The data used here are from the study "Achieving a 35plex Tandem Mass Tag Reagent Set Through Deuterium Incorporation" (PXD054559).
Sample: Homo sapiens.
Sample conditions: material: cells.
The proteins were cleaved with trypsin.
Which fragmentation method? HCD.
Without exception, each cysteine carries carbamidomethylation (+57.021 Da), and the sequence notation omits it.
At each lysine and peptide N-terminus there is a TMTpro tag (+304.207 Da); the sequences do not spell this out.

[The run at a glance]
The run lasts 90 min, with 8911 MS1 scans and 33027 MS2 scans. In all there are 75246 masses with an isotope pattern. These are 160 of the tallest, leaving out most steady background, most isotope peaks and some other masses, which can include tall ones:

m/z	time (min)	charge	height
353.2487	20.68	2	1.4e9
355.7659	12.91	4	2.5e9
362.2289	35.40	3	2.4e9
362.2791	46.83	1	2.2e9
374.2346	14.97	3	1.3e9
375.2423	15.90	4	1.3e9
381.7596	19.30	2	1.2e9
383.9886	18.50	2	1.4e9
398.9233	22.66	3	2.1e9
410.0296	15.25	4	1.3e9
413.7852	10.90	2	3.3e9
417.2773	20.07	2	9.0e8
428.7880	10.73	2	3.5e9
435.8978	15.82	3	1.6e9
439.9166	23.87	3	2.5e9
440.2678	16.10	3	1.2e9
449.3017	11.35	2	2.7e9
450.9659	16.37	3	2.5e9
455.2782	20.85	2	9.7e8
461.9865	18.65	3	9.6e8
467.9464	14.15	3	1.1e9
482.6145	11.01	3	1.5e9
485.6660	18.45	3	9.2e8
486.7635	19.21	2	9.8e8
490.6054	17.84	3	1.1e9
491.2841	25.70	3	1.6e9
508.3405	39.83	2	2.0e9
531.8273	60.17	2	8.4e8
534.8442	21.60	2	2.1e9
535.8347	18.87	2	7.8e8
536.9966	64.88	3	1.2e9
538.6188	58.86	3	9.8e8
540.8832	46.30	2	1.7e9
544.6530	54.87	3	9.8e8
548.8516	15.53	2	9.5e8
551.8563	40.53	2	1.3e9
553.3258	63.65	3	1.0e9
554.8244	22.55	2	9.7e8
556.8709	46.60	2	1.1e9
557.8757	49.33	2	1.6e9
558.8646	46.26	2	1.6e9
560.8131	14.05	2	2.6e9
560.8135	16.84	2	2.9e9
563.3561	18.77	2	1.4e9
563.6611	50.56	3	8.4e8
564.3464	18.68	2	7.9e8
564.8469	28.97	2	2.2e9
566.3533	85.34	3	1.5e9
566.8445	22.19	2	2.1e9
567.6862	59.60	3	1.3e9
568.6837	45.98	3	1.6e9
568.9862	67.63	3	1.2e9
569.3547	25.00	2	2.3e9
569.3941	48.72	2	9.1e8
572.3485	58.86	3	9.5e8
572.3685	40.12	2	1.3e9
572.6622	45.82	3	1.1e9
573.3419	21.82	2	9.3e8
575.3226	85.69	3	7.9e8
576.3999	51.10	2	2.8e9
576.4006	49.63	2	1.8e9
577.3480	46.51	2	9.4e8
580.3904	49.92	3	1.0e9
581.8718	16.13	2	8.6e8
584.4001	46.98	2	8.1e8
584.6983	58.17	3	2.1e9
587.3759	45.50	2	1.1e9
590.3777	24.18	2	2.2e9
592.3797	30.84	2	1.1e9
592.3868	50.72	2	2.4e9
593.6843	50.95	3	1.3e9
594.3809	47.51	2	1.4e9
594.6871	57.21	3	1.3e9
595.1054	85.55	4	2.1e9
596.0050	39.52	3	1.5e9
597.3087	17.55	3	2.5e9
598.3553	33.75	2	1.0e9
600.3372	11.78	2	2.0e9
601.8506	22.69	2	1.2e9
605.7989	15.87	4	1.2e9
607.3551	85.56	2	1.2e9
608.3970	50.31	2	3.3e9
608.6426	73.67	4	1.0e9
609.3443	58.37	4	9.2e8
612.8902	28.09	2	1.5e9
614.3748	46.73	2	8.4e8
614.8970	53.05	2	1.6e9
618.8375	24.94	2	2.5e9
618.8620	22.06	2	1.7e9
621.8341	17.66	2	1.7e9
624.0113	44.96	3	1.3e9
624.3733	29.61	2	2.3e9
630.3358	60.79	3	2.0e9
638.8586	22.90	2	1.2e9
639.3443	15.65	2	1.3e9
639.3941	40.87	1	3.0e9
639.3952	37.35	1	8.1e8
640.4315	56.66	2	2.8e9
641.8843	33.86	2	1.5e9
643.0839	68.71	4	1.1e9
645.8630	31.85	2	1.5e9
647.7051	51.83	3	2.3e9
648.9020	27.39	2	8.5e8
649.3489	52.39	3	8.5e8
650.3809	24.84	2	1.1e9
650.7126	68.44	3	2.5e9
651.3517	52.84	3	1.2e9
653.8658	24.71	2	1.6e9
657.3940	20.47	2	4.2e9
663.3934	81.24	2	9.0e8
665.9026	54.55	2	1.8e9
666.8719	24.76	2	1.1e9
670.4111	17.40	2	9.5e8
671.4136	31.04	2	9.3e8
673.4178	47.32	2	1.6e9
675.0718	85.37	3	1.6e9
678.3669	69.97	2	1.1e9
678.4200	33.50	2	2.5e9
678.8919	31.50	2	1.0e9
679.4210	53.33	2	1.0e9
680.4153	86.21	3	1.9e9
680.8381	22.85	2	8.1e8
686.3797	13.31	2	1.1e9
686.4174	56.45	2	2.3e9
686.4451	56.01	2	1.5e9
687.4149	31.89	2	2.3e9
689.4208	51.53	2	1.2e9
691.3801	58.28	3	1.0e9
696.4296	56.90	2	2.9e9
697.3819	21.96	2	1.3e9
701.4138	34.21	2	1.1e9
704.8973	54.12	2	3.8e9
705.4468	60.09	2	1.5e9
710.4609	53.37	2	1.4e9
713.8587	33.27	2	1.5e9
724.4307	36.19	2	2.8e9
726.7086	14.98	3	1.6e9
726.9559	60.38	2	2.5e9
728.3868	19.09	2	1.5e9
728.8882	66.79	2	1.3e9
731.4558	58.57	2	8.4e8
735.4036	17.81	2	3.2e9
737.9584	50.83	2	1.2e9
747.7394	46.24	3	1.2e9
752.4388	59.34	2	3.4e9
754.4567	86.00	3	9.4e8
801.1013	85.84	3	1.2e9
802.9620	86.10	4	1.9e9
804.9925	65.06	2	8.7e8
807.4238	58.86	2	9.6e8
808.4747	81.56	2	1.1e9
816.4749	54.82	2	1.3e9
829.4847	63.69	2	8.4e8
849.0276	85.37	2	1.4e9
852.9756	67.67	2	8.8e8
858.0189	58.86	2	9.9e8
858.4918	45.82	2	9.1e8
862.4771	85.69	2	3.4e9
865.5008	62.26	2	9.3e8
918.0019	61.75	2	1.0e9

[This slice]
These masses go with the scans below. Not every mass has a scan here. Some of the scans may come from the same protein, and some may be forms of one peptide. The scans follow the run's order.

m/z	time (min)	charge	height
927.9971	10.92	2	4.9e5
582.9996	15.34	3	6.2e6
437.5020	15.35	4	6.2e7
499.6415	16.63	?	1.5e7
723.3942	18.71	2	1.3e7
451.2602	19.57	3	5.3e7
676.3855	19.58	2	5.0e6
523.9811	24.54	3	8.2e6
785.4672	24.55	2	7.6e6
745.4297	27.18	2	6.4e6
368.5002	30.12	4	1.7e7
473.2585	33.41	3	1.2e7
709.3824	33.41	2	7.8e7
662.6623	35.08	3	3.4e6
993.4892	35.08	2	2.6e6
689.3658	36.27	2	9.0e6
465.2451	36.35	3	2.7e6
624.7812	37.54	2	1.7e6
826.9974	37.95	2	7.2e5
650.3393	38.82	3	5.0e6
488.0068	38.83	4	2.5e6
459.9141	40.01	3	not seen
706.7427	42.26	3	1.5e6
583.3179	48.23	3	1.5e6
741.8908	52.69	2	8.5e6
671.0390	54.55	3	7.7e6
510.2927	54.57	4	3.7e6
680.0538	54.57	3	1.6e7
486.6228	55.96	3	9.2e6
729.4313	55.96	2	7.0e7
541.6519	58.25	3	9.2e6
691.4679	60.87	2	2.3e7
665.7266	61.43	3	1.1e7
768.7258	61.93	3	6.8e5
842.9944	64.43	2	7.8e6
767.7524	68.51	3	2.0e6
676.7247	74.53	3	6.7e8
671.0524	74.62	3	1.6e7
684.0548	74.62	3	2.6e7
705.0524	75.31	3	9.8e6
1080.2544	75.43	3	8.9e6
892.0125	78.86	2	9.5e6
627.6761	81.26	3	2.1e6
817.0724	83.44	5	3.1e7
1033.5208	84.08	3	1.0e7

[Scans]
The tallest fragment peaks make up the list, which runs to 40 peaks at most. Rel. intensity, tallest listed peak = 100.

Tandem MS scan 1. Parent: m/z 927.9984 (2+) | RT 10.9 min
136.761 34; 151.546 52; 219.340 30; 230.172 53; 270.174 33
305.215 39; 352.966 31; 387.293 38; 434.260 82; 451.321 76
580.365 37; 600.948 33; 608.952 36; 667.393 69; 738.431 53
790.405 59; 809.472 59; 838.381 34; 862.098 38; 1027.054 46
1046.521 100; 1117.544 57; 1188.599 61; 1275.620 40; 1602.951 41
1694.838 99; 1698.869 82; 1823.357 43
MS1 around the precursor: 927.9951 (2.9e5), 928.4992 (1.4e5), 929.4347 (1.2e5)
Assigned peaks: 451.321 is y1+, 580.365 is y2+, 667.393 is y3+, 738.431 is y4+, 809.472 is y5+, 434.260 is b1+, 790.405 is b5+, 1046.521 is b7+, 1117.544 is b8+, 1188.599 is b9+, 1275.620 is b10+, 305.215 is tag ion
Candidate: EGGNQQQAASEK - confident, 99%
Protein: Golgin subfamily A member 4 (GOLGA4, Q13439)

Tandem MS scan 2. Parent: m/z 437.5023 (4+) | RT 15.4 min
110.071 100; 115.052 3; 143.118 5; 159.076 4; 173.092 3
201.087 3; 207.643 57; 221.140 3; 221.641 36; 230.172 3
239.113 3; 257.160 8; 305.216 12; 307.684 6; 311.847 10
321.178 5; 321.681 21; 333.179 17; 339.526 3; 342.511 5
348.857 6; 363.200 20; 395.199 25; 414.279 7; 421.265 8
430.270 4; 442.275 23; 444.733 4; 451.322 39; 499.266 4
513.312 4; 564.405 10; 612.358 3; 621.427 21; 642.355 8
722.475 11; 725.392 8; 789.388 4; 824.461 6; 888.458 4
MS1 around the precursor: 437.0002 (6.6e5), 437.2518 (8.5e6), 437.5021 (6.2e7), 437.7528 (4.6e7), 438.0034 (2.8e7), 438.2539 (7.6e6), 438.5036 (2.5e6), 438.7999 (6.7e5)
Assigned peaks: 451.322 is y1+, 564.405 is y2+, 621.427 is y3+, 722.475 is y4+, 430.270 is y5++, 442.275 is b1+, 221.641 is b1++, 513.312 is b2+, 257.160 is b2++, 642.355 is b3+, 321.681 is b3++, 789.388 is b4+, 395.199 is b4++, 888.458 is b5+, 444.733 is b5++, 342.511 is b6+++, 421.265 is y5-H2O++, 725.392 is b4-CH4SO+, 824.461 is b5-CH4SO+, 414.279 is a1+, 159.076 is int TG, 173.092 is int AE-CO, 201.087 is int AE, 239.113 is int HT, 110.071 is imm. H, 305.216 is tag ion
Candidate: HAEM[Oxidation]VHTGLK - confident, 99%
Protein: Adenylyl cyclase-associated protein 1 (CAP1, Q01518)

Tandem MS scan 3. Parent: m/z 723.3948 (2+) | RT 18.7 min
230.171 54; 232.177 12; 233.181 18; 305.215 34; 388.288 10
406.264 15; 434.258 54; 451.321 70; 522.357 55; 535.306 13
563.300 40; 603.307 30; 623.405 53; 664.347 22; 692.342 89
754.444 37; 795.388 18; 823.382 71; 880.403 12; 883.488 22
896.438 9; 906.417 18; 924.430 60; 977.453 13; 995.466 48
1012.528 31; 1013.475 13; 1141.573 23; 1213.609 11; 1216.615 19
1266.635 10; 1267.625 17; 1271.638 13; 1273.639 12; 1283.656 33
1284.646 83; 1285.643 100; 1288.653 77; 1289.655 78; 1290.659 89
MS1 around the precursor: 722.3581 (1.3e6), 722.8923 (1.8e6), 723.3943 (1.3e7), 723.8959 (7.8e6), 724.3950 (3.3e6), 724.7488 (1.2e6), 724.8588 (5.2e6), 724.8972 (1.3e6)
Assigned peaks: 451.321 is y1+, 522.357 is y2+, 623.405 is y3+, 754.444 is y4+, 883.488 is y5+, 1012.528 is y6+, 434.258 is b1+, 563.300 is b2+, 692.342 is b3+, 823.382 is b4+, 924.430 is b5+, 995.466 is b6+, 906.417 is b5-H2O+, 977.453 is b6-H2O+, 406.264 is a1+, 535.306 is a2+, 664.347 is a3+, 795.388 is a4+, 896.438 is a5+, 305.215 is tag ion
Candidate: EEEMTAK - confident, 99%
Protein: Golgin subfamily A member 4 (GOLGA4, Q13439)

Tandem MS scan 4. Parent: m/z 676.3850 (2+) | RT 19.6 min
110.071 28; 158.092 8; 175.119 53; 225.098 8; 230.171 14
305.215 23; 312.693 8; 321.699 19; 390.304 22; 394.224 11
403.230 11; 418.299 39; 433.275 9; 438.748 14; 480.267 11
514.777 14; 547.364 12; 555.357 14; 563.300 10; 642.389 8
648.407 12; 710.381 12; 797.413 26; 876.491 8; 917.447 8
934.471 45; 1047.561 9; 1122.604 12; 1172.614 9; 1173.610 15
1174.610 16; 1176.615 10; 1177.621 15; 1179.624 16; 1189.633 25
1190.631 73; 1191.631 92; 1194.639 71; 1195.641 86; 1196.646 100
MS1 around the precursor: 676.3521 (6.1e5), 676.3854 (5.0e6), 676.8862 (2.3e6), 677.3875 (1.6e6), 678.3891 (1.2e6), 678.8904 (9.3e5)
Assigned peaks: 175.119 is y1+, 710.381 is y6+, 797.413 is y7+, 934.471 is y8+, 418.299 is b1+, 555.357 is b2+, 642.389 is b3+, 403.230 is b4++, 876.491 is b5+, 438.748 is b5++, 158.092 is y1-NH3+, 917.447 is y8-NH3+, 394.224 is b4-H2O++, 480.267 is b6-H2O++, 390.304 is a1+, 110.071 is imm. H, 305.215 is tag ion
Candidate: LHSYATSIR - confident, 99%
Protein: Isocitrate dehydrogenase [NAD] subunit gamma, mitochondrial (IDH3G, P51553)

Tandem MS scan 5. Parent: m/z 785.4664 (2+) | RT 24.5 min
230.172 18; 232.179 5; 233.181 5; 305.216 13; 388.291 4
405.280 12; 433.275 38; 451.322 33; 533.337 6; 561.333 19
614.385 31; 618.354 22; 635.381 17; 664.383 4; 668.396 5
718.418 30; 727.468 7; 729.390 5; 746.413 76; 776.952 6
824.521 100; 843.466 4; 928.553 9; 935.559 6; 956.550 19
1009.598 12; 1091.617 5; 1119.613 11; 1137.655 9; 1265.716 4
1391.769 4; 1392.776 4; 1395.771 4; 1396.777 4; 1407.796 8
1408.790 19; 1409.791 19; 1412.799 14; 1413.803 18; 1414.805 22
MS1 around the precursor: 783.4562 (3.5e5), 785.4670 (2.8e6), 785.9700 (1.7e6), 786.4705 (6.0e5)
Assigned peaks: 451.322 is y1+, 614.385 is y2+, 727.468 is y3+, 824.521 is y4+, 1009.598 is y6+, 1137.655 is y7+, 433.275 is b1+, 561.333 is b2+, 618.354 is b3+, 746.413 is b4+, 843.466 is b5+, 956.550 is b6+, 1119.613 is b7+, 935.559 is y5-NH3+, 729.390 is b4-NH3+, 405.280 is a1+, 533.337 is a2+, 718.418 is a4+, 928.553 is a6+, 1091.617 is a7+, 776.952 is prec-NH3++, 305.216 is tag ion
Candidate: QQGQPLYK - confident, 99%
Protein: Actin-related protein 8 (ACTR8, Q9H981)

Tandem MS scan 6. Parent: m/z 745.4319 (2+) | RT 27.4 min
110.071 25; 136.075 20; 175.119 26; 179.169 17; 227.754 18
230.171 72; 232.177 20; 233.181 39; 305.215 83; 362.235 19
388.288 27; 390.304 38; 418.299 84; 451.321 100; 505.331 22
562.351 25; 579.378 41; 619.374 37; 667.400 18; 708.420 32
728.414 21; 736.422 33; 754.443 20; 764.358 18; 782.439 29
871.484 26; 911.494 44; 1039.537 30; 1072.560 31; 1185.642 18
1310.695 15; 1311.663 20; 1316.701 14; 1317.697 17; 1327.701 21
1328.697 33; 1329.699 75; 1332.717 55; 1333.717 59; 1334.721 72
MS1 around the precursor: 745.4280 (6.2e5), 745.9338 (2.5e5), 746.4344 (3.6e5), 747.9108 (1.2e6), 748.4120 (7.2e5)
Assigned peaks: 451.321 is y1+, 579.378 is y2+, 708.420 is y3+, 871.484 is y4+, 1072.560 is y6+, 418.299 is b1+, 505.331 is b2+, 619.374 is b3+, 782.439 is b4+, 1039.537 is b6+, 562.351 is y2-NH3+, 390.304 is a1+, 754.443 is a4+, 736.422 is prec-H2O++, 136.075 is imm. Y, 305.215 is tag ion
Candidate: LSNYEQK - confident, 99%
Protein: Transport and Golgi organization protein 1 homolog (MIA3, Q5JRA6)

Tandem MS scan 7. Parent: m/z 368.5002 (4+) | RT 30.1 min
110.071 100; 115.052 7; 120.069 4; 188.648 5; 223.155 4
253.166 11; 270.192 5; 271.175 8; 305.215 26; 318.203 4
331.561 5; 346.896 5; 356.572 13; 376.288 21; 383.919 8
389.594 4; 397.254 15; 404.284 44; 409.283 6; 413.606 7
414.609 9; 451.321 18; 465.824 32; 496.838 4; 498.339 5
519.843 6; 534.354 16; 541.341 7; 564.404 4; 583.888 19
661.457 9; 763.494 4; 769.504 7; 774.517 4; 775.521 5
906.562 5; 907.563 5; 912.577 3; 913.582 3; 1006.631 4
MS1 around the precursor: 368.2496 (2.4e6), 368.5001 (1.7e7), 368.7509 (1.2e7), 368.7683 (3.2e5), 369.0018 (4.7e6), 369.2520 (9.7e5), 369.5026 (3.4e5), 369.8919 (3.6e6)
Assigned peaks: 451.321 is y1+, 564.404 is y2+, 661.457 is y3+, 409.283 is y4++, 465.824 is y5++, 534.354 is y6++, 356.572 is y6+++, 404.284 is b1+, 541.341 is b2+, 271.175 is b2++, 397.254 is b4-NH3++, 376.288 is a1+, 270.192 is int LR, 110.071 is imm. H, 305.215 is tag ion
Candidate: VHLRPLK - confident, 99%
Protein: Mitochondrial inner membrane m-AAA protease component AFG3L2 (AFG3L2, Q9Y4W6)

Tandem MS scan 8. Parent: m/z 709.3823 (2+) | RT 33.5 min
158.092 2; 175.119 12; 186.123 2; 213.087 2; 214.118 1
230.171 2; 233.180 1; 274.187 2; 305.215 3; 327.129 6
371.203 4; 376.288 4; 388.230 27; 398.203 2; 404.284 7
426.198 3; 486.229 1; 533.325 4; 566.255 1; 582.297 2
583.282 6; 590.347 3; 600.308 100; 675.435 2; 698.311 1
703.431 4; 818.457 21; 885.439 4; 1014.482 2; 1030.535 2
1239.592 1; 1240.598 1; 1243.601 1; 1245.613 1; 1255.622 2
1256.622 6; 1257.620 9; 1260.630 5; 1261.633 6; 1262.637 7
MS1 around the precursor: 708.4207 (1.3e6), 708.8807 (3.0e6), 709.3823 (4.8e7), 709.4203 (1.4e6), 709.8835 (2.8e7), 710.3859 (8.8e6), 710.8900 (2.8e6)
Assigned peaks: 175.119 is y1+, 274.187 is y2+, 388.230 is y3+, 600.308 is y5+, 885.439 is y8+, 1014.482 is y9+, 404.284 is b1+, 533.325 is b2+, 590.347 is b3+, 703.431 is b4+, 818.457 is b5+, 1030.535 is b7+, 158.092 is y1-NH3+, 371.203 is y3-NH3+, 486.229 is y4-NH3+, 582.297 is y5-H2O+, 583.282 is y5-NH3+, 698.311 is y6-NH3+, 376.288 is a1+, 675.435 is a4+, 186.123 is int NV-CO, 213.087 is int DP, 214.118 is int NV, 327.129 is int PDN, 426.198 is int PDNV, 305.215 is tag ion
Candidate: VEGLDPDNVR - confident, 99%
Protein: G-patch domain and KOW motifs-containing protein (GPKOW, Q92917)

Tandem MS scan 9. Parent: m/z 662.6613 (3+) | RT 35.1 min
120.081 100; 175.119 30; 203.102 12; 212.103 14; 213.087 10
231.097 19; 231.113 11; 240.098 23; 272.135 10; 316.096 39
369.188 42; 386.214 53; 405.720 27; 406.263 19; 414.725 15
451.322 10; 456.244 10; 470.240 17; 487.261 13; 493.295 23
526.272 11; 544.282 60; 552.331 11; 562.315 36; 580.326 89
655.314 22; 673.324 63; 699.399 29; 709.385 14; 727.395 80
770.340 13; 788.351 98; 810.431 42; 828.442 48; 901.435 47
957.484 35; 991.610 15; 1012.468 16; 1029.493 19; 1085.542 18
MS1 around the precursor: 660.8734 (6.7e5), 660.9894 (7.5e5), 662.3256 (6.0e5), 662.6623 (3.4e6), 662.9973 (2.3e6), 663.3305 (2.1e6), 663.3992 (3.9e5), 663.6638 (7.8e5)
Assigned peaks: 175.119 is y1+, 386.214 is y3+, 487.261 is y4+, 544.282 is y5+, 673.324 is y6+, 788.351 is y7+, 901.435 is y8+, 1029.493 is y9+, 406.263 is b1+, 493.295 is b2+, 580.326 is b3+, 727.395 is b4+, 828.442 is b5+, 957.484 is b6+, 1085.542 is b7+, 272.135 is y2-NH3+, 369.188 is y3-NH3+, 526.272 is y5-H2O+, 655.314 is y6-H2O+, 770.340 is y7-H2O+, 1012.468 is y9-NH3+, 562.315 is b3-H2O+, 709.385 is b4-H2O+, 810.431 is b5-H2O+, 552.331 is a3+, 699.399 is a4+, 203.102 is int TE-CO, 212.103 is int PN, 213.087 is int TE-H2O, 231.097 is int TE, 120.081 is imm. F
Candidate: TSSFTEQLDEGTPNR - confident, 99%
Protein: Golgin subfamily A member 4 (GOLGA4, Q13439)

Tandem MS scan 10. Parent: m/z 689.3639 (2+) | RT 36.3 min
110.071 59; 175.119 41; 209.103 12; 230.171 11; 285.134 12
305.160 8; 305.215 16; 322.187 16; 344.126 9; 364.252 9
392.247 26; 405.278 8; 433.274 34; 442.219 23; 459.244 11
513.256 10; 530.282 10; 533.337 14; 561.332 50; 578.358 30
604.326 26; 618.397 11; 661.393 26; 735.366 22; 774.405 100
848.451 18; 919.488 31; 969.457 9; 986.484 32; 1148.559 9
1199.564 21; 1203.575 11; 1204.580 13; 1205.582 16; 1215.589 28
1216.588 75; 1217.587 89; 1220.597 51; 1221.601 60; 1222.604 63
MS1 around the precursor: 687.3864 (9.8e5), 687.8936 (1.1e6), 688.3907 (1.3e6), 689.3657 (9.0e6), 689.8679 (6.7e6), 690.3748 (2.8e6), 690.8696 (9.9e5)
Assigned peaks: 175.119 is y1+, 322.187 is y2+, 459.244 is y3+, 530.282 is y4+, 774.405 is y6+, 986.484 is y8+, 392.247 is b1+, 604.326 is b3+, 735.366 is b4+, 848.451 is b5+, 919.488 is b6+, 305.160 is y2-NH3+, 442.219 is y3-NH3+, 513.256 is y4-NH3+, 969.457 is y8-NH3+, 364.252 is a1+, 209.103 is int AH, 285.134 is int HF, 344.126 is int PDM, 110.071 is imm. H, 305.215 is tag ion
Candidate: SPDMLAHFR - confident, 99%
Protein: AP-1 complex subunit gamma-1 (AP1G1, O43747)

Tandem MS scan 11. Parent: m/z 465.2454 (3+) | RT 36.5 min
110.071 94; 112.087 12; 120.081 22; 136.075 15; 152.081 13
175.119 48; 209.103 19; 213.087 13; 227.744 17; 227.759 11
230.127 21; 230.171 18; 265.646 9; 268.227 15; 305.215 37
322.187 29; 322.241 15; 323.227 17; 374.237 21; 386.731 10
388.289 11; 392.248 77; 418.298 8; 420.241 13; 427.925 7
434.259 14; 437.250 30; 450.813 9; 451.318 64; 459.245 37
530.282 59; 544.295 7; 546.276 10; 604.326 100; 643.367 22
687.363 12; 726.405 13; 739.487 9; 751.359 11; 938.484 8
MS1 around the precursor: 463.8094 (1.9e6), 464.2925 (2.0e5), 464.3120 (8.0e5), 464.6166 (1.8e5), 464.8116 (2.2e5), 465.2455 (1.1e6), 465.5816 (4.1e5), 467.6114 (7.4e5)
Against scan 10, this peptide measures about 16.00 Da heavier. Recurring here: that scan's b1+, b3+, y1+, y2+, y3+ and y4+. Moved by the same mass: that scan's b4+ to 751.359.
Assigned peaks: 175.119 is y1+, 322.187 is y2+, 459.245 is y3+, 230.127 is y3++, 530.282 is y4+, 265.646 is y4++, 643.367 is y5+, 392.248 is b1+, 604.326 is b3+, 751.359 is b4+, 726.405 is y6-CH4SO+, 938.484 is y8-CH4SO+, 687.363 is b4-CH4SO+, 209.103 is int AH, 213.087 is int PD, 110.071 is imm. H, 112.087 is imm. R-NH3, 120.081 is imm. F, 305.215 is tag ion
Candidate: SPDM[Oxidation]LAHFR - confident, 99%
Protein: AP-1 complex subunit gamma-1 (AP1G1, O43747)

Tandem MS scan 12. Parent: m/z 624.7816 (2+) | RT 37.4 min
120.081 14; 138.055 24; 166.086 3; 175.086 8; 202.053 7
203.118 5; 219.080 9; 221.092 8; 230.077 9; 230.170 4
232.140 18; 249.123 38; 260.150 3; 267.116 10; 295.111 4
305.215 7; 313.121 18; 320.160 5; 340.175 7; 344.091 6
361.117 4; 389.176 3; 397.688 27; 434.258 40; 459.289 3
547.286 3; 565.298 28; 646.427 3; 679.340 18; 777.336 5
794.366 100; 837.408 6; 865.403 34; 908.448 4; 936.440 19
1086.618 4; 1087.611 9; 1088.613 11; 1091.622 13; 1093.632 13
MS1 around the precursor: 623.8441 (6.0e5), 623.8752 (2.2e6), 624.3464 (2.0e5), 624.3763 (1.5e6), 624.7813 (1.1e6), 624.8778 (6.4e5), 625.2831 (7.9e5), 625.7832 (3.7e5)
Assigned peaks: 166.086 is y1+, 313.121 is y2+, 434.258 is b1+, 565.298 is b2+, 679.340 is b3+, 794.366 is b4+, 865.403 is b5+, 936.440 is b6+, 249.123 is y2-CH4SO+, 295.111 is y2-H2O+, 320.160 is y3-CH4SO+, 547.286 is b2-H2O+, 777.336 is b4-NH3+, 837.408 is a5+, 908.448 is a6+, 219.080 is int AM[Oxidation], 230.077 is int ND, 361.117 is int MND, 120.081 is imm. F, 305.215 is tag ion
Candidate: EMNDAAM[Oxidation]F - confident, 99%
Protein: Adenylyl cyclase-associated protein 1 (CAP1, Q01518)

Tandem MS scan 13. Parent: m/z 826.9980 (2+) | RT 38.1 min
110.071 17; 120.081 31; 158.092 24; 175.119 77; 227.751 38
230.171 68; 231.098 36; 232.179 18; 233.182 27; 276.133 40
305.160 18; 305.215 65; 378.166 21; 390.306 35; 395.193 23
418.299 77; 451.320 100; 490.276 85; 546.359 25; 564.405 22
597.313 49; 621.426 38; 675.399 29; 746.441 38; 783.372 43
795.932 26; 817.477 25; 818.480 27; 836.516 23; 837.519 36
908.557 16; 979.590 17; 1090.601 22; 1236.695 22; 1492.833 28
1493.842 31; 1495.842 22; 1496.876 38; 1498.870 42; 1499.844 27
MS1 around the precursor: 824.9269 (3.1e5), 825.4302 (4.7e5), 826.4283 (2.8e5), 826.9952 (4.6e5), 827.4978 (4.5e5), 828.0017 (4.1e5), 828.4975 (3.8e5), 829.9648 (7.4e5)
Assigned peaks: 451.320 is y1+, 564.405 is y2+, 621.426 is y3+, 836.516 is y5+, 418.299 is b1+, 546.359 is b2+, 675.399 is b3+, 746.441 is b4+, 817.477 is b5+, 1090.601 is y8-NH3+, 390.306 is a1+, 818.480 is prec-NH3++, 305.215 is tag ion
Candidate: IQEAASQGLK - confident, 99%
Protein: Raftlin (RFTN1, Q14699)

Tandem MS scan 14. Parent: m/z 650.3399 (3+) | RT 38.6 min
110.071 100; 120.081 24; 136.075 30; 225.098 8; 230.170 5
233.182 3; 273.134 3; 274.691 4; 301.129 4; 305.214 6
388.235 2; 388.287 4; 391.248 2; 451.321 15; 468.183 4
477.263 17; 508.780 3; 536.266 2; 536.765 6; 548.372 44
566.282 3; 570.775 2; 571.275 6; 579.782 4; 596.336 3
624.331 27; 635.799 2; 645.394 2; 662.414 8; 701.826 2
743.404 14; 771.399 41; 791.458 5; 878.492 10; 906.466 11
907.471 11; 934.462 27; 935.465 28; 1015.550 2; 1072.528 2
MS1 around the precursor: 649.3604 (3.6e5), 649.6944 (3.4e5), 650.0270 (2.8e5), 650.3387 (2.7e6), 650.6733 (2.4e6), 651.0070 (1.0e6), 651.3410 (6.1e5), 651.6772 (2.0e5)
Assigned peaks: 451.321 is y1+, 548.372 is y2+, 274.691 is y2++, 662.414 is y3+, 791.458 is y4+, 878.492 is y5+, 1015.550 is y6+, 477.263 is b2+, 624.331 is b3+, 771.399 is b4+, 934.462 is b5+, 536.266 is b6++, 579.782 is b7++, 645.394 is y3-NH3+, 570.775 is b7-H2O++, 596.336 is a3+, 743.404 is a4+, 906.466 is a5+, 225.098 is int HS, 273.134 is int YH-CO, 301.129 is int YH, 468.183 is int HSEN, 110.071 is imm. H, 120.081 is imm. F, 136.075 is imm. Y, 305.214 is tag ion, 907.471 is a5+ isotope, 935.465 is b5+ isotope
Candidate: GDFFYHSENPK - confident, 99%
Protein: Transmembrane protein 43 (TMEM43, Q9BTV4)

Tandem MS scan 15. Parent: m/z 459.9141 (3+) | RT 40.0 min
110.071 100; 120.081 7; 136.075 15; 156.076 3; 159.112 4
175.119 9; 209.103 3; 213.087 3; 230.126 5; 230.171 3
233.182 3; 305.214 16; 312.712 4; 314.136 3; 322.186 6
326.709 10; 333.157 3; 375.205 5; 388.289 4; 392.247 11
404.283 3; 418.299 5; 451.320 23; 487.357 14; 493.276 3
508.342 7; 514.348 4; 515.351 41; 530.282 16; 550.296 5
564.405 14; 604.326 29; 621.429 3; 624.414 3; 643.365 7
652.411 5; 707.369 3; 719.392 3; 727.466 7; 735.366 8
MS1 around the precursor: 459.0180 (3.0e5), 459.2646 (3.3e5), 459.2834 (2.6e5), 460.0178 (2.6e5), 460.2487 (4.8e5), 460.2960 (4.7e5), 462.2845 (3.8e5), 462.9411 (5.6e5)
Same neutral mass as scan 10, in a different charge state, but 4 min later. The peaks in common include that scan's b1+, b3+, b4+, y1+, y2+ and y4+.
Assigned peaks: 175.119 is y1+, 322.186 is y2+, 230.126 is y3++, 530.282 is y4+, 643.365 is y5+, 392.247 is b1+, 604.326 is b3+, 735.366 is b4+, 707.369 is a4+, 209.103 is int AH, 213.087 is int PD, 110.071 is imm. H, 120.081 is imm. F, 305.214 is tag ion
Candidate: SPDMLAHFR - confident, 99%
Protein: AP-1 complex subunit gamma-1 (AP1G1, O43747)

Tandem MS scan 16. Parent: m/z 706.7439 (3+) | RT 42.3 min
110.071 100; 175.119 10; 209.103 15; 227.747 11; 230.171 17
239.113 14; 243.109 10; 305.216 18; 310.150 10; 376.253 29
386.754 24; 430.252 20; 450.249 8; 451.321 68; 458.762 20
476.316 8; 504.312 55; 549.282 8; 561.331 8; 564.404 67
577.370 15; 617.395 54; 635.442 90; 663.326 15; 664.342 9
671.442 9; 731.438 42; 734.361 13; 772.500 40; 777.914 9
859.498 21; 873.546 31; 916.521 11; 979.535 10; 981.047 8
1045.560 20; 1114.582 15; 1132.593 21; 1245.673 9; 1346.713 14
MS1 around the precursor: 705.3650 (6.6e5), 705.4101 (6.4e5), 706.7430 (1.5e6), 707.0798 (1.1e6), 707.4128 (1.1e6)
Assigned peaks: 451.321 is y1+, 564.404 is y2+, 635.442 is y3+, 772.500 is y4+, 386.754 is y4++, 873.546 is y5+, 376.253 is b1+, 504.312 is b2+, 617.395 is b3+, 731.438 is b4+, 859.498 is b5+, 916.521 is b6+, 1045.560 is b7+, 1132.593 is b8+, 1245.673 is b9+, 1346.713 is b10+, 777.914 is b12++, 1114.582 is b8-H2O+, 476.316 is a2+, 209.103 is int HA, 239.113 is int TH, 243.109 is int NQ, 310.150 is int THA, 110.071 is imm. H, 305.216 is tag ion
Candidate: AQINQGESITHALK - confident, 99%
Protein: Adenylyl cyclase-associated protein 1 (CAP1, Q01518)

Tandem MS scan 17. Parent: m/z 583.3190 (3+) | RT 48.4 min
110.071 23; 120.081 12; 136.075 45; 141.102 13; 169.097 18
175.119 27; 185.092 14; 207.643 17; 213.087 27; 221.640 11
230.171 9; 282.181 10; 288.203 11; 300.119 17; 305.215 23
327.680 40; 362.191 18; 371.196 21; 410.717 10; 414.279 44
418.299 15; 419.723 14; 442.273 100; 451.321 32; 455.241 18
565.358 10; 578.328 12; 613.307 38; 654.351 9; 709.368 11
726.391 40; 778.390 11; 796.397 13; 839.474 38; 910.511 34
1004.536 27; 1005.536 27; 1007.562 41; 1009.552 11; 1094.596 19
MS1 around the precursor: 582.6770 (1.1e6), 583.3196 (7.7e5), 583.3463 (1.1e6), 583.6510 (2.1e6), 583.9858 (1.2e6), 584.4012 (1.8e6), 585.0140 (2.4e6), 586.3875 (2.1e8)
Assigned peaks: 175.119 is y1+, 613.307 is y4+, 726.391 is y5+, 839.474 is y6+, 910.511 is y7+, 1007.562 is y8+, 1094.596 is y9+, 442.273 is b1+, 221.640 is b1++, 654.351 is b3+, 327.680 is b3++, 371.196 is b4++, 419.723 is b5++, 455.241 is b6++, 709.368 is y5-NH3+, 362.191 is b4-H2O++, 410.717 is b5-H2O++, 1004.536 is b7-H2O+, 414.279 is a1+, 141.102 is int PA-CO, 169.097 is int PA, 185.092 is int SP, 213.087 is int PD, 282.181 is int PAL, 300.119 is int PDS, 110.071 is imm. H, 120.081 is imm. F, 136.075 is imm. Y, 305.215 is tag ion, 1005.536 is b7-H2O+ isotope
Candidate: HPDSPALLYQFR - confident, 99%
Protein: Actin-related protein 8 (ACTR8, Q9H981)

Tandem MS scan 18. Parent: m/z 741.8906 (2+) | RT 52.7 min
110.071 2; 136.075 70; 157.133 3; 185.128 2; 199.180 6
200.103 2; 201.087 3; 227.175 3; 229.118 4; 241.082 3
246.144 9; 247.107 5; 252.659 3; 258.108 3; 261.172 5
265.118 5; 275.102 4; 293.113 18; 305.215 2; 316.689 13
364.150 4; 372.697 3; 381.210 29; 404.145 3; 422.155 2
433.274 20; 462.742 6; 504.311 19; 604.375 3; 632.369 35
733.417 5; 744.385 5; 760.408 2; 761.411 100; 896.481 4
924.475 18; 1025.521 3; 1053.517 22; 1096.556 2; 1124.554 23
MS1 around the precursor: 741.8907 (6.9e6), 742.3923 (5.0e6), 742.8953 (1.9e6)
Assigned peaks: 246.144 is y2+, 433.274 is b1+, 504.311 is b2+, 632.369 is b3+, 761.411 is b4+, 924.475 is b5+, 1053.517 is b6+, 1124.554 is b7+, 229.118 is y2-NH3+, 744.385 is b4-NH3+, 604.375 is a3+, 733.417 is a4+, 896.481 is a5+, 1025.521 is a6+, 1096.556 is a7+, 157.133 is int AL-CO, 185.128 is int AL, 199.180 is int LL-CO, 200.103 is int AQ, 201.087 is int EA, 227.175 is int LL, 258.108 is int QE, 265.118 is int EY-CO, 275.102 is int EY-H2O, 293.113 is int EY, 364.150 is int YEA, 404.145 is int EYE-H2O, 422.155 is int EYE, 136.075 is imm. Y, 305.215 is tag ion
Candidate: QAQEYEALLN - confident, 99%
Protein: Keratin, type I cytoskeletal 18 (KRT18, P05783) (or a close relative)

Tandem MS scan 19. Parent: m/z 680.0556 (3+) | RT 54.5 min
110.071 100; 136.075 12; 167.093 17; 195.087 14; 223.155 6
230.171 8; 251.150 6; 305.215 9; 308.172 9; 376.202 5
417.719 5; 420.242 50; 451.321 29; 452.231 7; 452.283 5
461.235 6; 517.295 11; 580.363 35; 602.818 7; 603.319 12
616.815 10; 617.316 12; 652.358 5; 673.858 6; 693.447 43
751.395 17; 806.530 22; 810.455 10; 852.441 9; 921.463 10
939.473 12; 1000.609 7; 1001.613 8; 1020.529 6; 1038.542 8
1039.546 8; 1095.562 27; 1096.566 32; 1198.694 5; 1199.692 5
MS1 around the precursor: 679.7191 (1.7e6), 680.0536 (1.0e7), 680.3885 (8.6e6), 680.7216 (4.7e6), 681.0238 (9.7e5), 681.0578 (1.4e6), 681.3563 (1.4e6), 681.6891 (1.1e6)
Assigned peaks: 451.321 is y1+, 580.363 is y2+, 693.447 is y3+, 806.530 is y4+, 1000.609 is y6+, 420.242 is b1+, 517.295 is b2+, 751.395 is b4+, 852.441 is b5+, 939.473 is b6+, 1038.542 is b7+, 1095.562 is b8+, 616.815 is b9++, 921.463 is b6-H2O+, 1020.529 is b7-H2O+, 652.358 is a3+, 167.093 is int GH-CO, 195.087 is int GH, 223.155 is int HL-CO, 251.150 is int HL, 308.172 is int GHL, 110.071 is imm. H, 136.075 is imm. Y, 305.215 is tag ion, 617.316 is b9++ isotope, 1001.613 is y6+ isotope, 1039.546 is b7+ isotope, 1096.566 is b8+ isotope
Candidate: DPYATSVGHLIEK - confident, 99%
Protein: TOM1-like protein 1 (TOM1L1, O75674)

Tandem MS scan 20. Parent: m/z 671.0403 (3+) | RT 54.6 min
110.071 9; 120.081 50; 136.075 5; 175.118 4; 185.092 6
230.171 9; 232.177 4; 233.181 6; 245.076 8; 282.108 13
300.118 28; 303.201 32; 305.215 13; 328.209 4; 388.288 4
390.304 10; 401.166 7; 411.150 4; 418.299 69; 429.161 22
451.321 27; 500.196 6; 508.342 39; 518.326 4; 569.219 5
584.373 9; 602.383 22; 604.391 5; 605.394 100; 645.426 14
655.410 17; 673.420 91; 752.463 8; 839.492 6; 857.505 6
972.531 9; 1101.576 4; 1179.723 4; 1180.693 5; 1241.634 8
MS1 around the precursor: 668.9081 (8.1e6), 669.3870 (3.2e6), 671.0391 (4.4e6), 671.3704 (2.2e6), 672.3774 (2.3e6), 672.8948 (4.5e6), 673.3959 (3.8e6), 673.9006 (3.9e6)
Assigned peaks: 451.321 is y1+, 508.342 is y2+, 605.394 is y3+, 303.201 is y3++, 752.463 is y4+, 839.492 is y5+, 1241.634 is y9+, 418.299 is b1+, 602.383 is b3+, 673.420 is b4+, 857.505 is b6+, 972.531 is b7+, 1101.576 is b8+, 584.373 is b3-H2O+, 655.410 is b4-H2O+, 390.304 is a1+, 645.426 is a4+, 185.092 is int PS, 245.076 is int DE, 282.108 is int PSD-H2O, 300.118 is int PSD, 429.161 is int PSDE, 500.196 is int PSDEA, 120.081 is imm. F, 305.215 is tag ion
Candidate: LPSAPSDEASFPGK - confident, 99%
Protein: FHF complex subunit HOOK-interacting protein 2B (FHIP2B, Q86V87)

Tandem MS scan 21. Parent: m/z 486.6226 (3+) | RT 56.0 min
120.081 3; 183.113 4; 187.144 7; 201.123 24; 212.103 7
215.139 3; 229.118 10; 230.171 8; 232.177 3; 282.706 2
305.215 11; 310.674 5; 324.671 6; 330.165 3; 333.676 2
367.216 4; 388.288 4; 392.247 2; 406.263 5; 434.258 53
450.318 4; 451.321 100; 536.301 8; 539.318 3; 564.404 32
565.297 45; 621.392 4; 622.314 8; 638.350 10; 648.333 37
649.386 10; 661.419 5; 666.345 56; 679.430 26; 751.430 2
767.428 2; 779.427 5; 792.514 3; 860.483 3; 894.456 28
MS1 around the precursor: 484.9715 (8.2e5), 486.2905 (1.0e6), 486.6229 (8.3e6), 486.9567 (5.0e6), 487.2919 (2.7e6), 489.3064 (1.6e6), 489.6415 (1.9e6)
Assigned peaks: 451.321 is y1+, 564.404 is y2+, 282.706 is y2++, 679.430 is y3+, 792.514 is y4+, 434.258 is b1+, 565.297 is b2+, 666.345 is b3+, 779.427 is b4+, 894.456 is b5+, 661.419 is y3-H2O+, 648.333 is b3-H2O+, 406.263 is a1+, 638.350 is a3+, 751.430 is a4+, 187.144 is int TL-CO, 201.123 is int LD-CO, 215.139 is int TL, 229.118 is int LD, 330.165 is int TLD, 305.215 is tag ion
Candidate: EMTLDLK - confident, 99%
Protein: Transport and Golgi organization protein 1 homolog (MIA3, Q5JRA6)

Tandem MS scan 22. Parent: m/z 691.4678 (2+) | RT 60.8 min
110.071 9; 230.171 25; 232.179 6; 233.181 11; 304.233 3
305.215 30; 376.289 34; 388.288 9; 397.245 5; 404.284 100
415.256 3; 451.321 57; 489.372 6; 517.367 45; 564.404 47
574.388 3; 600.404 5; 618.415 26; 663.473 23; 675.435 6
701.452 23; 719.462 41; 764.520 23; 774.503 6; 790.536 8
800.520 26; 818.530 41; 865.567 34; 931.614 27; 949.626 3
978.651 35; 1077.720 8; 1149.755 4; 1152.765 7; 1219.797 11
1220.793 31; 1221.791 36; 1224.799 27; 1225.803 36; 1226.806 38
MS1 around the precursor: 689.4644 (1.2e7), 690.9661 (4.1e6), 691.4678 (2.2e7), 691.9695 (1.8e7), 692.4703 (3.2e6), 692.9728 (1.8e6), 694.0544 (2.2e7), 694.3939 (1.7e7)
Assigned peaks: 451.321 is y1+, 564.404 is y2+, 663.473 is y3+, 764.520 is y4+, 865.567 is y5+, 978.651 is y6+, 404.284 is b1+, 517.367 is b2+, 618.415 is b3+, 719.462 is b4+, 818.530 is b5+, 931.614 is b6+, 600.404 is b3-H2O+, 701.452 is b4-H2O+, 800.520 is b5-H2O+, 376.289 is a1+, 489.372 is a2+, 790.536 is a5+, 415.256 is int ITTV, 305.215 is tag ion
Candidate: VITTVLK - confident, 99%
Protein: Golgin subfamily A member 4 (GOLGA4, Q13439)

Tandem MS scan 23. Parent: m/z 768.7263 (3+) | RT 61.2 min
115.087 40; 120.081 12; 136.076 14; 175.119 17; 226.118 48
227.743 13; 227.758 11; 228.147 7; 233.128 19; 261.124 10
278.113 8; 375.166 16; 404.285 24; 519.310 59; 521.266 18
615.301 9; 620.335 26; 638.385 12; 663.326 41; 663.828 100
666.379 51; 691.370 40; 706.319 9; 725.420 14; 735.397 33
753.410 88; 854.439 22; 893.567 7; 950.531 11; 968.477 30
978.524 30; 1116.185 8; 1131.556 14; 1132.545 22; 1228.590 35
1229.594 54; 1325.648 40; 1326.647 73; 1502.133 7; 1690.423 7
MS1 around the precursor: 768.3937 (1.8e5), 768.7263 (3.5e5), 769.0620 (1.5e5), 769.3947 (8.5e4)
Assigned peaks: no ion series assigned
Candidate: no confident match

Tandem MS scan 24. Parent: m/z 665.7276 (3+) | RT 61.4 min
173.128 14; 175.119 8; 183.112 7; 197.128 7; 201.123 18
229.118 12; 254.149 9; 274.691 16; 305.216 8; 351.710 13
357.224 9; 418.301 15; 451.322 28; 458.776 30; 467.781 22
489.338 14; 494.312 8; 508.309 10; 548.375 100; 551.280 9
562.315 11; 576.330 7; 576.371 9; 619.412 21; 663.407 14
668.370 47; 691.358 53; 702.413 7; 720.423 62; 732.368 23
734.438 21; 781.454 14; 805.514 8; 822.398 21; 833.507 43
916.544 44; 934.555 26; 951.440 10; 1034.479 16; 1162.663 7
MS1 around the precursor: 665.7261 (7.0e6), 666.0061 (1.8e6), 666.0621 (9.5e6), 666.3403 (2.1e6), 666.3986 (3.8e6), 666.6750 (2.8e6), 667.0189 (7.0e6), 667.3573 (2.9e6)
Assigned peaks: 451.322 is y1+, 548.375 is y2+, 274.691 is y2++, 619.412 is y3+, 734.438 is y4+, 418.301 is b1+, 489.338 is b2+, 576.371 is b3+, 663.407 is b4+, 720.423 is b5+, 833.507 is b6+, 934.555 is b7+, 1162.663 is b9+, 702.413 is b5-H2O+, 916.544 is b7-H2O+, 805.514 is a6+, 173.128 is int TV-CO, 183.112 is int TV-H2O, 201.123 is int TV, 229.118 is int VE, 305.216 is tag ion
Candidate: IASSGLTVEVDAPK - confident, 99%
Protein: Keratin, type I cytoskeletal 18 (KRT18, P05783) (or a close relative)

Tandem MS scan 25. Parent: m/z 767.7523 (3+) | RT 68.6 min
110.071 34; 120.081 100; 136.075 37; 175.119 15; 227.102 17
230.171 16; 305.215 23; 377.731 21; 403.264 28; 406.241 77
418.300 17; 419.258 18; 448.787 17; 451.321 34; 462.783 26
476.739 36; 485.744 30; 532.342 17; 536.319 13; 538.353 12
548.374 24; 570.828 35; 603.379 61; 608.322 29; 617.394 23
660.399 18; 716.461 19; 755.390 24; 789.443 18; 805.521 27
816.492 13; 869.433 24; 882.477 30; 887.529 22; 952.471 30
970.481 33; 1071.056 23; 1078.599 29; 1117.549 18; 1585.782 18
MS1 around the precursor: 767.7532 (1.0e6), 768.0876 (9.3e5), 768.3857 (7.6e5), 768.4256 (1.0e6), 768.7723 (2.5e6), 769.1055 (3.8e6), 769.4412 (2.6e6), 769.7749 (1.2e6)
Assigned peaks: 451.321 is y1+, 548.374 is y2+, 805.521 is y4+, 403.264 is y4++, 1585.782 is y10+, 419.258 is b1+, 532.342 is b2+, 603.379 is b3+, 716.461 is b4+, 120.081 is imm. F, 305.215 is tag ion
Candidate: NLALFEEEMDTRPK - confident, 99%
Protein: Solute carrier family 12 member 6 (SLC12A6, Q9UHW9)

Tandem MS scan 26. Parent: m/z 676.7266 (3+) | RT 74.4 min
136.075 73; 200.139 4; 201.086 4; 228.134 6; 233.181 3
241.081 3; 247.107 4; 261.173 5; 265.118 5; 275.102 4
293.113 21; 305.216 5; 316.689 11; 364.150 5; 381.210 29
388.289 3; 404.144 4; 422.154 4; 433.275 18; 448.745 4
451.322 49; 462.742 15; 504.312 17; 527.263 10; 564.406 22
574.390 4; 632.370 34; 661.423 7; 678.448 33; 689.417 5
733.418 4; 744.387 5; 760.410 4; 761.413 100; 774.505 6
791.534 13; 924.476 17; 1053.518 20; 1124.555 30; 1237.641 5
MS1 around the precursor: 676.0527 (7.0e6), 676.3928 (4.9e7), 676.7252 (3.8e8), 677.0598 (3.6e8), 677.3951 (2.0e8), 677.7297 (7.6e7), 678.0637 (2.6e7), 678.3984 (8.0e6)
Against scan 18, this peptide measures about 545.39 Da heavier. Shared peaks include scan 18's b1+, b2+, b3+, b4+, b5+, b6+ and b7+. Shifted by that mass: that scan's y2+ to 791.534 (y4+ here).
Assigned peaks: 451.322 is y1+, 564.406 is y2+, 678.448 is y3+, 791.534 is y4+, 433.275 is b1+, 504.312 is b2+, 632.370 is b3+, 761.413 is b4+, 924.476 is b5+, 1053.518 is b6+, 1124.555 is b7+, 1237.641 is b8+, 661.423 is y3-NH3+, 774.505 is y4-NH3+, 744.387 is b4-NH3+, 733.418 is a4+, 200.139 is int LN-CO, 201.086 is int EA, 228.134 is int LN, 265.118 is int EY-CO, 275.102 is int EY-H2O, 293.113 is int EY, 364.150 is int YEA, 404.144 is int EYE-H2O, 422.154 is int EYE, 136.075 is imm. Y, 305.216 is tag ion
Candidate: QAQEYEALLNIK - confident, 99%
Protein: Keratin, type I cytoskeletal 18 (KRT18, P05783) (or a close relative)

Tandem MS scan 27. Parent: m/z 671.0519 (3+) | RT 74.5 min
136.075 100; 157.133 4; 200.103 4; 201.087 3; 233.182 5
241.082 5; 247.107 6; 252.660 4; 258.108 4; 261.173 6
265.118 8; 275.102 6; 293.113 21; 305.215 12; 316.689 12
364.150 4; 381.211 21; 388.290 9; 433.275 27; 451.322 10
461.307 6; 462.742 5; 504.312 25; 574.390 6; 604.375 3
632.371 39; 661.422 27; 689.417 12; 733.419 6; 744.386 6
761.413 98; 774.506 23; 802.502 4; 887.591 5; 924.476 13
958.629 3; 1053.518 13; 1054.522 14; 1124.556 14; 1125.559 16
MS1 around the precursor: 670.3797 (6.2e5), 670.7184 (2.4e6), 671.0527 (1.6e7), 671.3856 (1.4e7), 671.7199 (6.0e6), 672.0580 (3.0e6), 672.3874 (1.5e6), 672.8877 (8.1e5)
Relative to scan 26, the neutral mass is about 17.02 Da lighter. Recurring here: scan 26's b1+, b2+, b3+, b4+, b5+, b6+, b7+ and y1+. Moved by the same mass: scan 26's y3+ to 661.422, y4+ to 774.506.
Assigned peaks: 451.322 is y1+, 661.422 is y3+, 774.506 is y4+, 887.591 is y5+, 958.629 is y6+, 433.275 is b1+, 504.312 is b2+, 632.371 is b3+, 761.413 is b4+, 924.476 is b5+, 1053.518 is b6+, 1124.556 is b7+, 744.386 is b4-NH3+, 604.375 is a3+, 733.419 is a4+, 200.103 is int AQ, 201.087 is int EA, 258.108 is int QE, 265.118 is int EY-CO, 275.102 is int EY-H2O, 293.113 is int EY, 364.150 is int YEA, 136.075 is imm. Y, 305.215 is tag ion, 1054.522 is b6+ isotope, 1125.559 is b7+ isotope
Candidate: QAQEYEALLN[Ammonia-loss]IK - likely, 75%
Protein: Keratin, type I cytoskeletal 18 (KRT18, P05783) (or a close relative), if the peptide is right

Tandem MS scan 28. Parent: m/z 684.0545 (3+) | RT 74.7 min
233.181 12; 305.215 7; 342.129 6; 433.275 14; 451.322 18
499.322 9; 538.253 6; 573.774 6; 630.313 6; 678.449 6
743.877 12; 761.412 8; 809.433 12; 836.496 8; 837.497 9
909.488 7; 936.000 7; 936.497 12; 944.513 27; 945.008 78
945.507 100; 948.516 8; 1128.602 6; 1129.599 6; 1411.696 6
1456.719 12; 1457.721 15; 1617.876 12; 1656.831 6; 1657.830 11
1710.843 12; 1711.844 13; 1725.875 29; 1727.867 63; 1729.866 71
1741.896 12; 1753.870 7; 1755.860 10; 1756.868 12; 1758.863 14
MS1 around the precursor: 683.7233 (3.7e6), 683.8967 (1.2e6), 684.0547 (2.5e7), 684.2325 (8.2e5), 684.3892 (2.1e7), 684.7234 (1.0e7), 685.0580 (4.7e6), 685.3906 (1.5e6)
Assigned peaks: 451.322 is y1+, 678.449 is y3+, 1617.876 is y11+, 809.433 is y11++, 433.275 is b1+, 761.412 is b4+, 305.215 is tag ion
Candidate: QAQEYEALLNIK plus a sodium ion in place of a proton (+21.982 Da), site not determined - possible, 40%
Protein: Keratin, type I cytoskeletal 18 (KRT18, P05783) (or a close relative), if the peptide is right

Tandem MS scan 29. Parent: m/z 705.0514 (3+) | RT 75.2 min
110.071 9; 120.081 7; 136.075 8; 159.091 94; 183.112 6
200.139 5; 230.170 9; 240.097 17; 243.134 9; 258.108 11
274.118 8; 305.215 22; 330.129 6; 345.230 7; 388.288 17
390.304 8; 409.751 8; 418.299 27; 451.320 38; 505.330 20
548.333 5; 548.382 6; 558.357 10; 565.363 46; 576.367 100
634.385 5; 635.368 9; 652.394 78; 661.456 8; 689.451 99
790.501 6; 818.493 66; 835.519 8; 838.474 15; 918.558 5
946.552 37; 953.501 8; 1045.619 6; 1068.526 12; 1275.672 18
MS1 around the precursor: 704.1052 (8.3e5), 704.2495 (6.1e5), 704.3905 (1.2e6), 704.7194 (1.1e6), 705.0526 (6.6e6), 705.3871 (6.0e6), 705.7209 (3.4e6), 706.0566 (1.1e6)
Assigned peaks: 451.320 is y1+, 565.363 is y2+, 652.394 is y3+, 838.474 is y4+, 953.501 is y5+, 1068.526 is y6+, 418.299 is b1+, 505.330 is b2+, 576.367 is b3+, 689.451 is b4+, 818.493 is b5+, 946.552 is b6+, 1045.619 is b7+, 1275.672 is b9+, 548.333 is y2-NH3+, 634.385 is y3-H2O+, 635.368 is y3-NH3+, 558.357 is b3-H2O+, 390.304 is a1+, 661.456 is a4+, 790.501 is a5+, 918.558 is a6+, 240.097 is int EQ-H2O, 243.134 is int LE, 258.108 is int EQ, 274.118 is int WS, 330.129 is int VDD, 159.091 is imm. W, 305.215 is tag ion
Candidate: ISALEQVDDWSNK - confident, 99%
Protein: Golgin subfamily A member 4 (GOLGA4, Q13439)

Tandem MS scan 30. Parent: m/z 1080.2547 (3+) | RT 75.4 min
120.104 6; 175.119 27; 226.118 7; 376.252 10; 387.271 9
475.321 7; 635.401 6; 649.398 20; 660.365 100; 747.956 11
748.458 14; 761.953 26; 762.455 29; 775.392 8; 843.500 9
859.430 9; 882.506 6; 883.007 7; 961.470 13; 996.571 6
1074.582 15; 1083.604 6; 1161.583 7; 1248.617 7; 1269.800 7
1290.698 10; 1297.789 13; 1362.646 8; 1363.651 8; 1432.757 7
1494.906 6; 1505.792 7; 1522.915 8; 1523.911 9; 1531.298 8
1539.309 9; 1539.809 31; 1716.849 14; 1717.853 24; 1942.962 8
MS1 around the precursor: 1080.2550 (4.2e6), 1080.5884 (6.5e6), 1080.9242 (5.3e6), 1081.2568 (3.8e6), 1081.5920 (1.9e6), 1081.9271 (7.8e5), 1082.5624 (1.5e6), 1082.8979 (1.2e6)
Assigned peaks: 175.119 is y1+, 387.271 is y3+, 660.365 is y6+, 775.392 is y7+, 961.470 is y8+, 1161.583 is y10+, 1248.617 is y11+, 1716.849 is y16+, 376.252 is b1+, 475.321 is b2+, 1297.789 is b9+, 649.398 is b9++, 761.953 is b11++, 882.506 is b14++, 843.500 is b5-NH3+, 1269.800 is a9+, 1074.582 is prec-NH3+++, 226.118 is int QP, 762.455 is b11++ isotope, 883.007 is b14++ isotope, 1717.853 is y16+ isotope
Candidate: AVQTRPVLQPQPGSLNSSIWDGSEVLR - confident, 99%
Protein: Protein PAT1 homolog 1 (PATL1, Q86TB9)

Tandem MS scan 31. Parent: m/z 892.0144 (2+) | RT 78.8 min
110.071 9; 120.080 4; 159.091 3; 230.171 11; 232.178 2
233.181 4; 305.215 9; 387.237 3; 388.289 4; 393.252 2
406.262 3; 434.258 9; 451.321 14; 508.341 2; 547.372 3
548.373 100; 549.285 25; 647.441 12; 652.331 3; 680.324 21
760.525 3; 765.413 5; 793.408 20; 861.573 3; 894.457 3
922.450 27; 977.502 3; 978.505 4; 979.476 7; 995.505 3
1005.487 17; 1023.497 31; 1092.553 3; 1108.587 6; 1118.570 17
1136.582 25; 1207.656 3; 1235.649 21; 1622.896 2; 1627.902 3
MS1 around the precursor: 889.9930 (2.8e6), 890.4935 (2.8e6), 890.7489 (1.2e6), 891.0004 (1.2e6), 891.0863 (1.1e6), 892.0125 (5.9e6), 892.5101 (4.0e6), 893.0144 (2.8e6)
Assigned peaks: 451.321 is y1+, 548.373 is y2+, 647.441 is y3+, 760.525 is y4+, 861.573 is y5+, 434.258 is b1+, 549.285 is b2+, 680.324 is b3+, 793.408 is b4+, 922.450 is b5+, 1023.497 is b6+, 1136.582 is b7+, 1235.649 is b8+, 1005.487 is b6-H2O+, 1118.570 is b7-H2O+, 406.262 is a1+, 652.331 is a3+, 765.413 is a4+, 894.457 is a5+, 995.505 is a6+, 1108.587 is a7+, 1207.656 is a8+, 305.215 is tag ion
Candidate: EDMLETLVPK - confident, 99%
Protein: G-patch domain and KOW motifs-containing protein (GPKOW, Q92917)

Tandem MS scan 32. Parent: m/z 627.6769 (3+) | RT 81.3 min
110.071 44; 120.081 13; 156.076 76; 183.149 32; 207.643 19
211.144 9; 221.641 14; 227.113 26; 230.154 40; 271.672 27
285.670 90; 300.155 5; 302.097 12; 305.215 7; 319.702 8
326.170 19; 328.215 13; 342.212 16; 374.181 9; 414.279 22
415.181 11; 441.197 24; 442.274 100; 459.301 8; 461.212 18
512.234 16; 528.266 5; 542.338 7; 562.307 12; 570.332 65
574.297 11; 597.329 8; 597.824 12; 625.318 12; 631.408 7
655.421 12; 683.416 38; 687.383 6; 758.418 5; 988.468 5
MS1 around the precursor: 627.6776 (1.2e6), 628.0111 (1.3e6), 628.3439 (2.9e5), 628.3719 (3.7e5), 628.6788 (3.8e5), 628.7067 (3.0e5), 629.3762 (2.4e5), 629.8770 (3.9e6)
Assigned peaks: 156.076 is y1+, 227.113 is y2+, 374.181 is y3+, 461.212 is y4+, 574.297 is y5+, 687.383 is y6+, 758.418 is y7+, 988.468 is y9+, 442.274 is b1+, 221.641 is b1++, 570.332 is b2+, 285.670 is b2++, 683.416 is b3+, 342.212 is b3++, 562.307 is b7++, 597.824 is b8++, 414.279 is a1+, 542.338 is a2+, 655.421 is a3+, 183.149 is int LP-CO, 211.144 is int LP, 300.155 is int DAL, 302.097 is int DDA, 326.170 is int PLD, 415.181 is int LDDA, 441.197 is int PLDD, 512.234 is int PLDDA, 625.318 is int PLDDAL, 110.071 is imm. H, 120.081 is imm. F, 305.215 is tag ion
Candidate: HQLPLDDALLSFAH - confident, 99%
Protein: Protein DPCD (DPCD, Q9BVM2)

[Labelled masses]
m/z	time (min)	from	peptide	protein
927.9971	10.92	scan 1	EGGNQQQAASEK	GOLGA4
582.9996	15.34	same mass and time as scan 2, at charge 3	HAEM[Oxidation]VHTGLK	CAP1
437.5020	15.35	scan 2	HAEM[Oxidation]VHTGLK	CAP1
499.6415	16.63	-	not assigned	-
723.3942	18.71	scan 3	EEEMTAK	GOLGA4
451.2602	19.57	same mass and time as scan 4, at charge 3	LHSYATSIR	IDH3G
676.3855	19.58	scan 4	LHSYATSIR	IDH3G
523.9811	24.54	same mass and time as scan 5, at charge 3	QQGQPLYK	ACTR8
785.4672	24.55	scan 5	QQGQPLYK	ACTR8
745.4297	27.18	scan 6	LSNYEQK	MIA3
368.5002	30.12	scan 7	VHLRPLK	AFG3L2
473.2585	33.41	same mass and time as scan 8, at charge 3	VEGLDPDNVR	GPKOW
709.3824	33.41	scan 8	VEGLDPDNVR	GPKOW
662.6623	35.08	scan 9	TSSFTEQLDEGTPNR	GOLGA4
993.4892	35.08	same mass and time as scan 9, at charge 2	TSSFTEQLDEGTPNR	GOLGA4
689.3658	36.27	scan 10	SPDMLAHFR	AP1G1
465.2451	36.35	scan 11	SPDM[Oxidation]LAHFR	AP1G1
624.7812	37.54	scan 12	EMNDAAM[Oxidation]F	CAP1
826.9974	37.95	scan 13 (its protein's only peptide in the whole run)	IQEAASQGLK	RFTN1 (rests on one peptide)
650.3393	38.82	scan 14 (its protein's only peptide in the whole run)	GDFFYHSENPK	TMEM43 (rests on one peptide)
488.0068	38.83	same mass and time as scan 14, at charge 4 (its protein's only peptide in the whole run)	GDFFYHSENPK	TMEM43 (rests on one peptide)
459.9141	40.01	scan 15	SPDMLAHFR	AP1G1
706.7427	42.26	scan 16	AQINQGESITHALK	CAP1
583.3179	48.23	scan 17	HPDSPALLYQFR	ACTR8
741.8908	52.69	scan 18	QAQEYEALLN	KRT18 (or a close relative)
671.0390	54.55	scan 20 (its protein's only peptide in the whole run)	LPSAPSDEASFPGK	FHIP2B (rests on one peptide)
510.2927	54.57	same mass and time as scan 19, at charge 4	DPYATSVGHLIEK	TOM1L1
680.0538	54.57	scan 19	DPYATSVGHLIEK	TOM1L1
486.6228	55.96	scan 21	EMTLDLK	MIA3
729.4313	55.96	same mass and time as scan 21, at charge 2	EMTLDLK	MIA3
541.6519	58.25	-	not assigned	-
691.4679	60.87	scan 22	VITTVLK	GOLGA4
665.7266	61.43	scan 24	IASSGLTVEVDAPK	KRT18 (or a close relative)
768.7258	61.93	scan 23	not assigned	-
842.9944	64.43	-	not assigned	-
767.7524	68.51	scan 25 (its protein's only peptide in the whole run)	NLALFEEEMDTRPK	SLC12A6 (rests on one peptide)
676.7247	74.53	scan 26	QAQEYEALLNIK	KRT18 (or a close relative)
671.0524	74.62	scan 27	QAQEYEALLN[Ammonia-loss]IK (uncertain)	KRT18 (or a close relative), if the peptide is right
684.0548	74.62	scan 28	QAQEYEALLNIK and a sodium ion in place of a proton (+21.982 Da), position not fixed by the fragments (only a guess)	KRT18 (or a close relative), if the peptide is right
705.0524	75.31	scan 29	ISALEQVDDWSNK	GOLGA4
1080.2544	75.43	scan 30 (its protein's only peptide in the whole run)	AVQTRPVLQPQPGSLNSSIWDGSEVLR	PATL1 (rests on one peptide)
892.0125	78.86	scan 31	EDMLETLVPK	GPKOW
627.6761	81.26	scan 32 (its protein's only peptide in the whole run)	HQLPLDDALLSFAH	DPCD (rests on one peptide)
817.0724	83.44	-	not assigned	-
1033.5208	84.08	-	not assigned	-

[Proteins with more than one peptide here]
- Scans 1, 3, 9, 22 and 29: 5 peptides of Golgin subfamily A member 4 (GOLGA4, Q13439). These scans cover residues 39-53, 1326-1337, 1429-1441, 2067-2073 and 2197-2203 of its 2230 residues.
- Scans 2, 12 and 16: 3 peptides of Adenylyl cyclase-associated protein 1 (CAP1, Q01518). These scans cover residues 72-81, 156-163 and 259-272 of its 475 residues.
- Scans 5 and 17: 2 peptides of Actin-related protein 8 (ACTR8, Q9H981). These scans cover residues 81-88 and 369-380 of its 624 residues.
- Scans 6 and 21: 2 peptides of Transport and Golgi organization protein 1 homolog (MIA3, Q5JRA6). These scans cover residues 270-276 and 1234-1240 of its 1907 residues.
- Scans 8 and 31: 2 peptides of G-patch domain and KOW motifs-containing protein (GPKOW, Q92917). These scans cover residues 261-270 and 407-416 of its 476 residues.
- Scans 18, 24 and 26: 3 peptides of Keratin, type I cytoskeletal 18 (KRT18, P05783). These scans cover residues 228-241 and 359-370 of its 430 residues. Scans 27 and 28 may belong here too.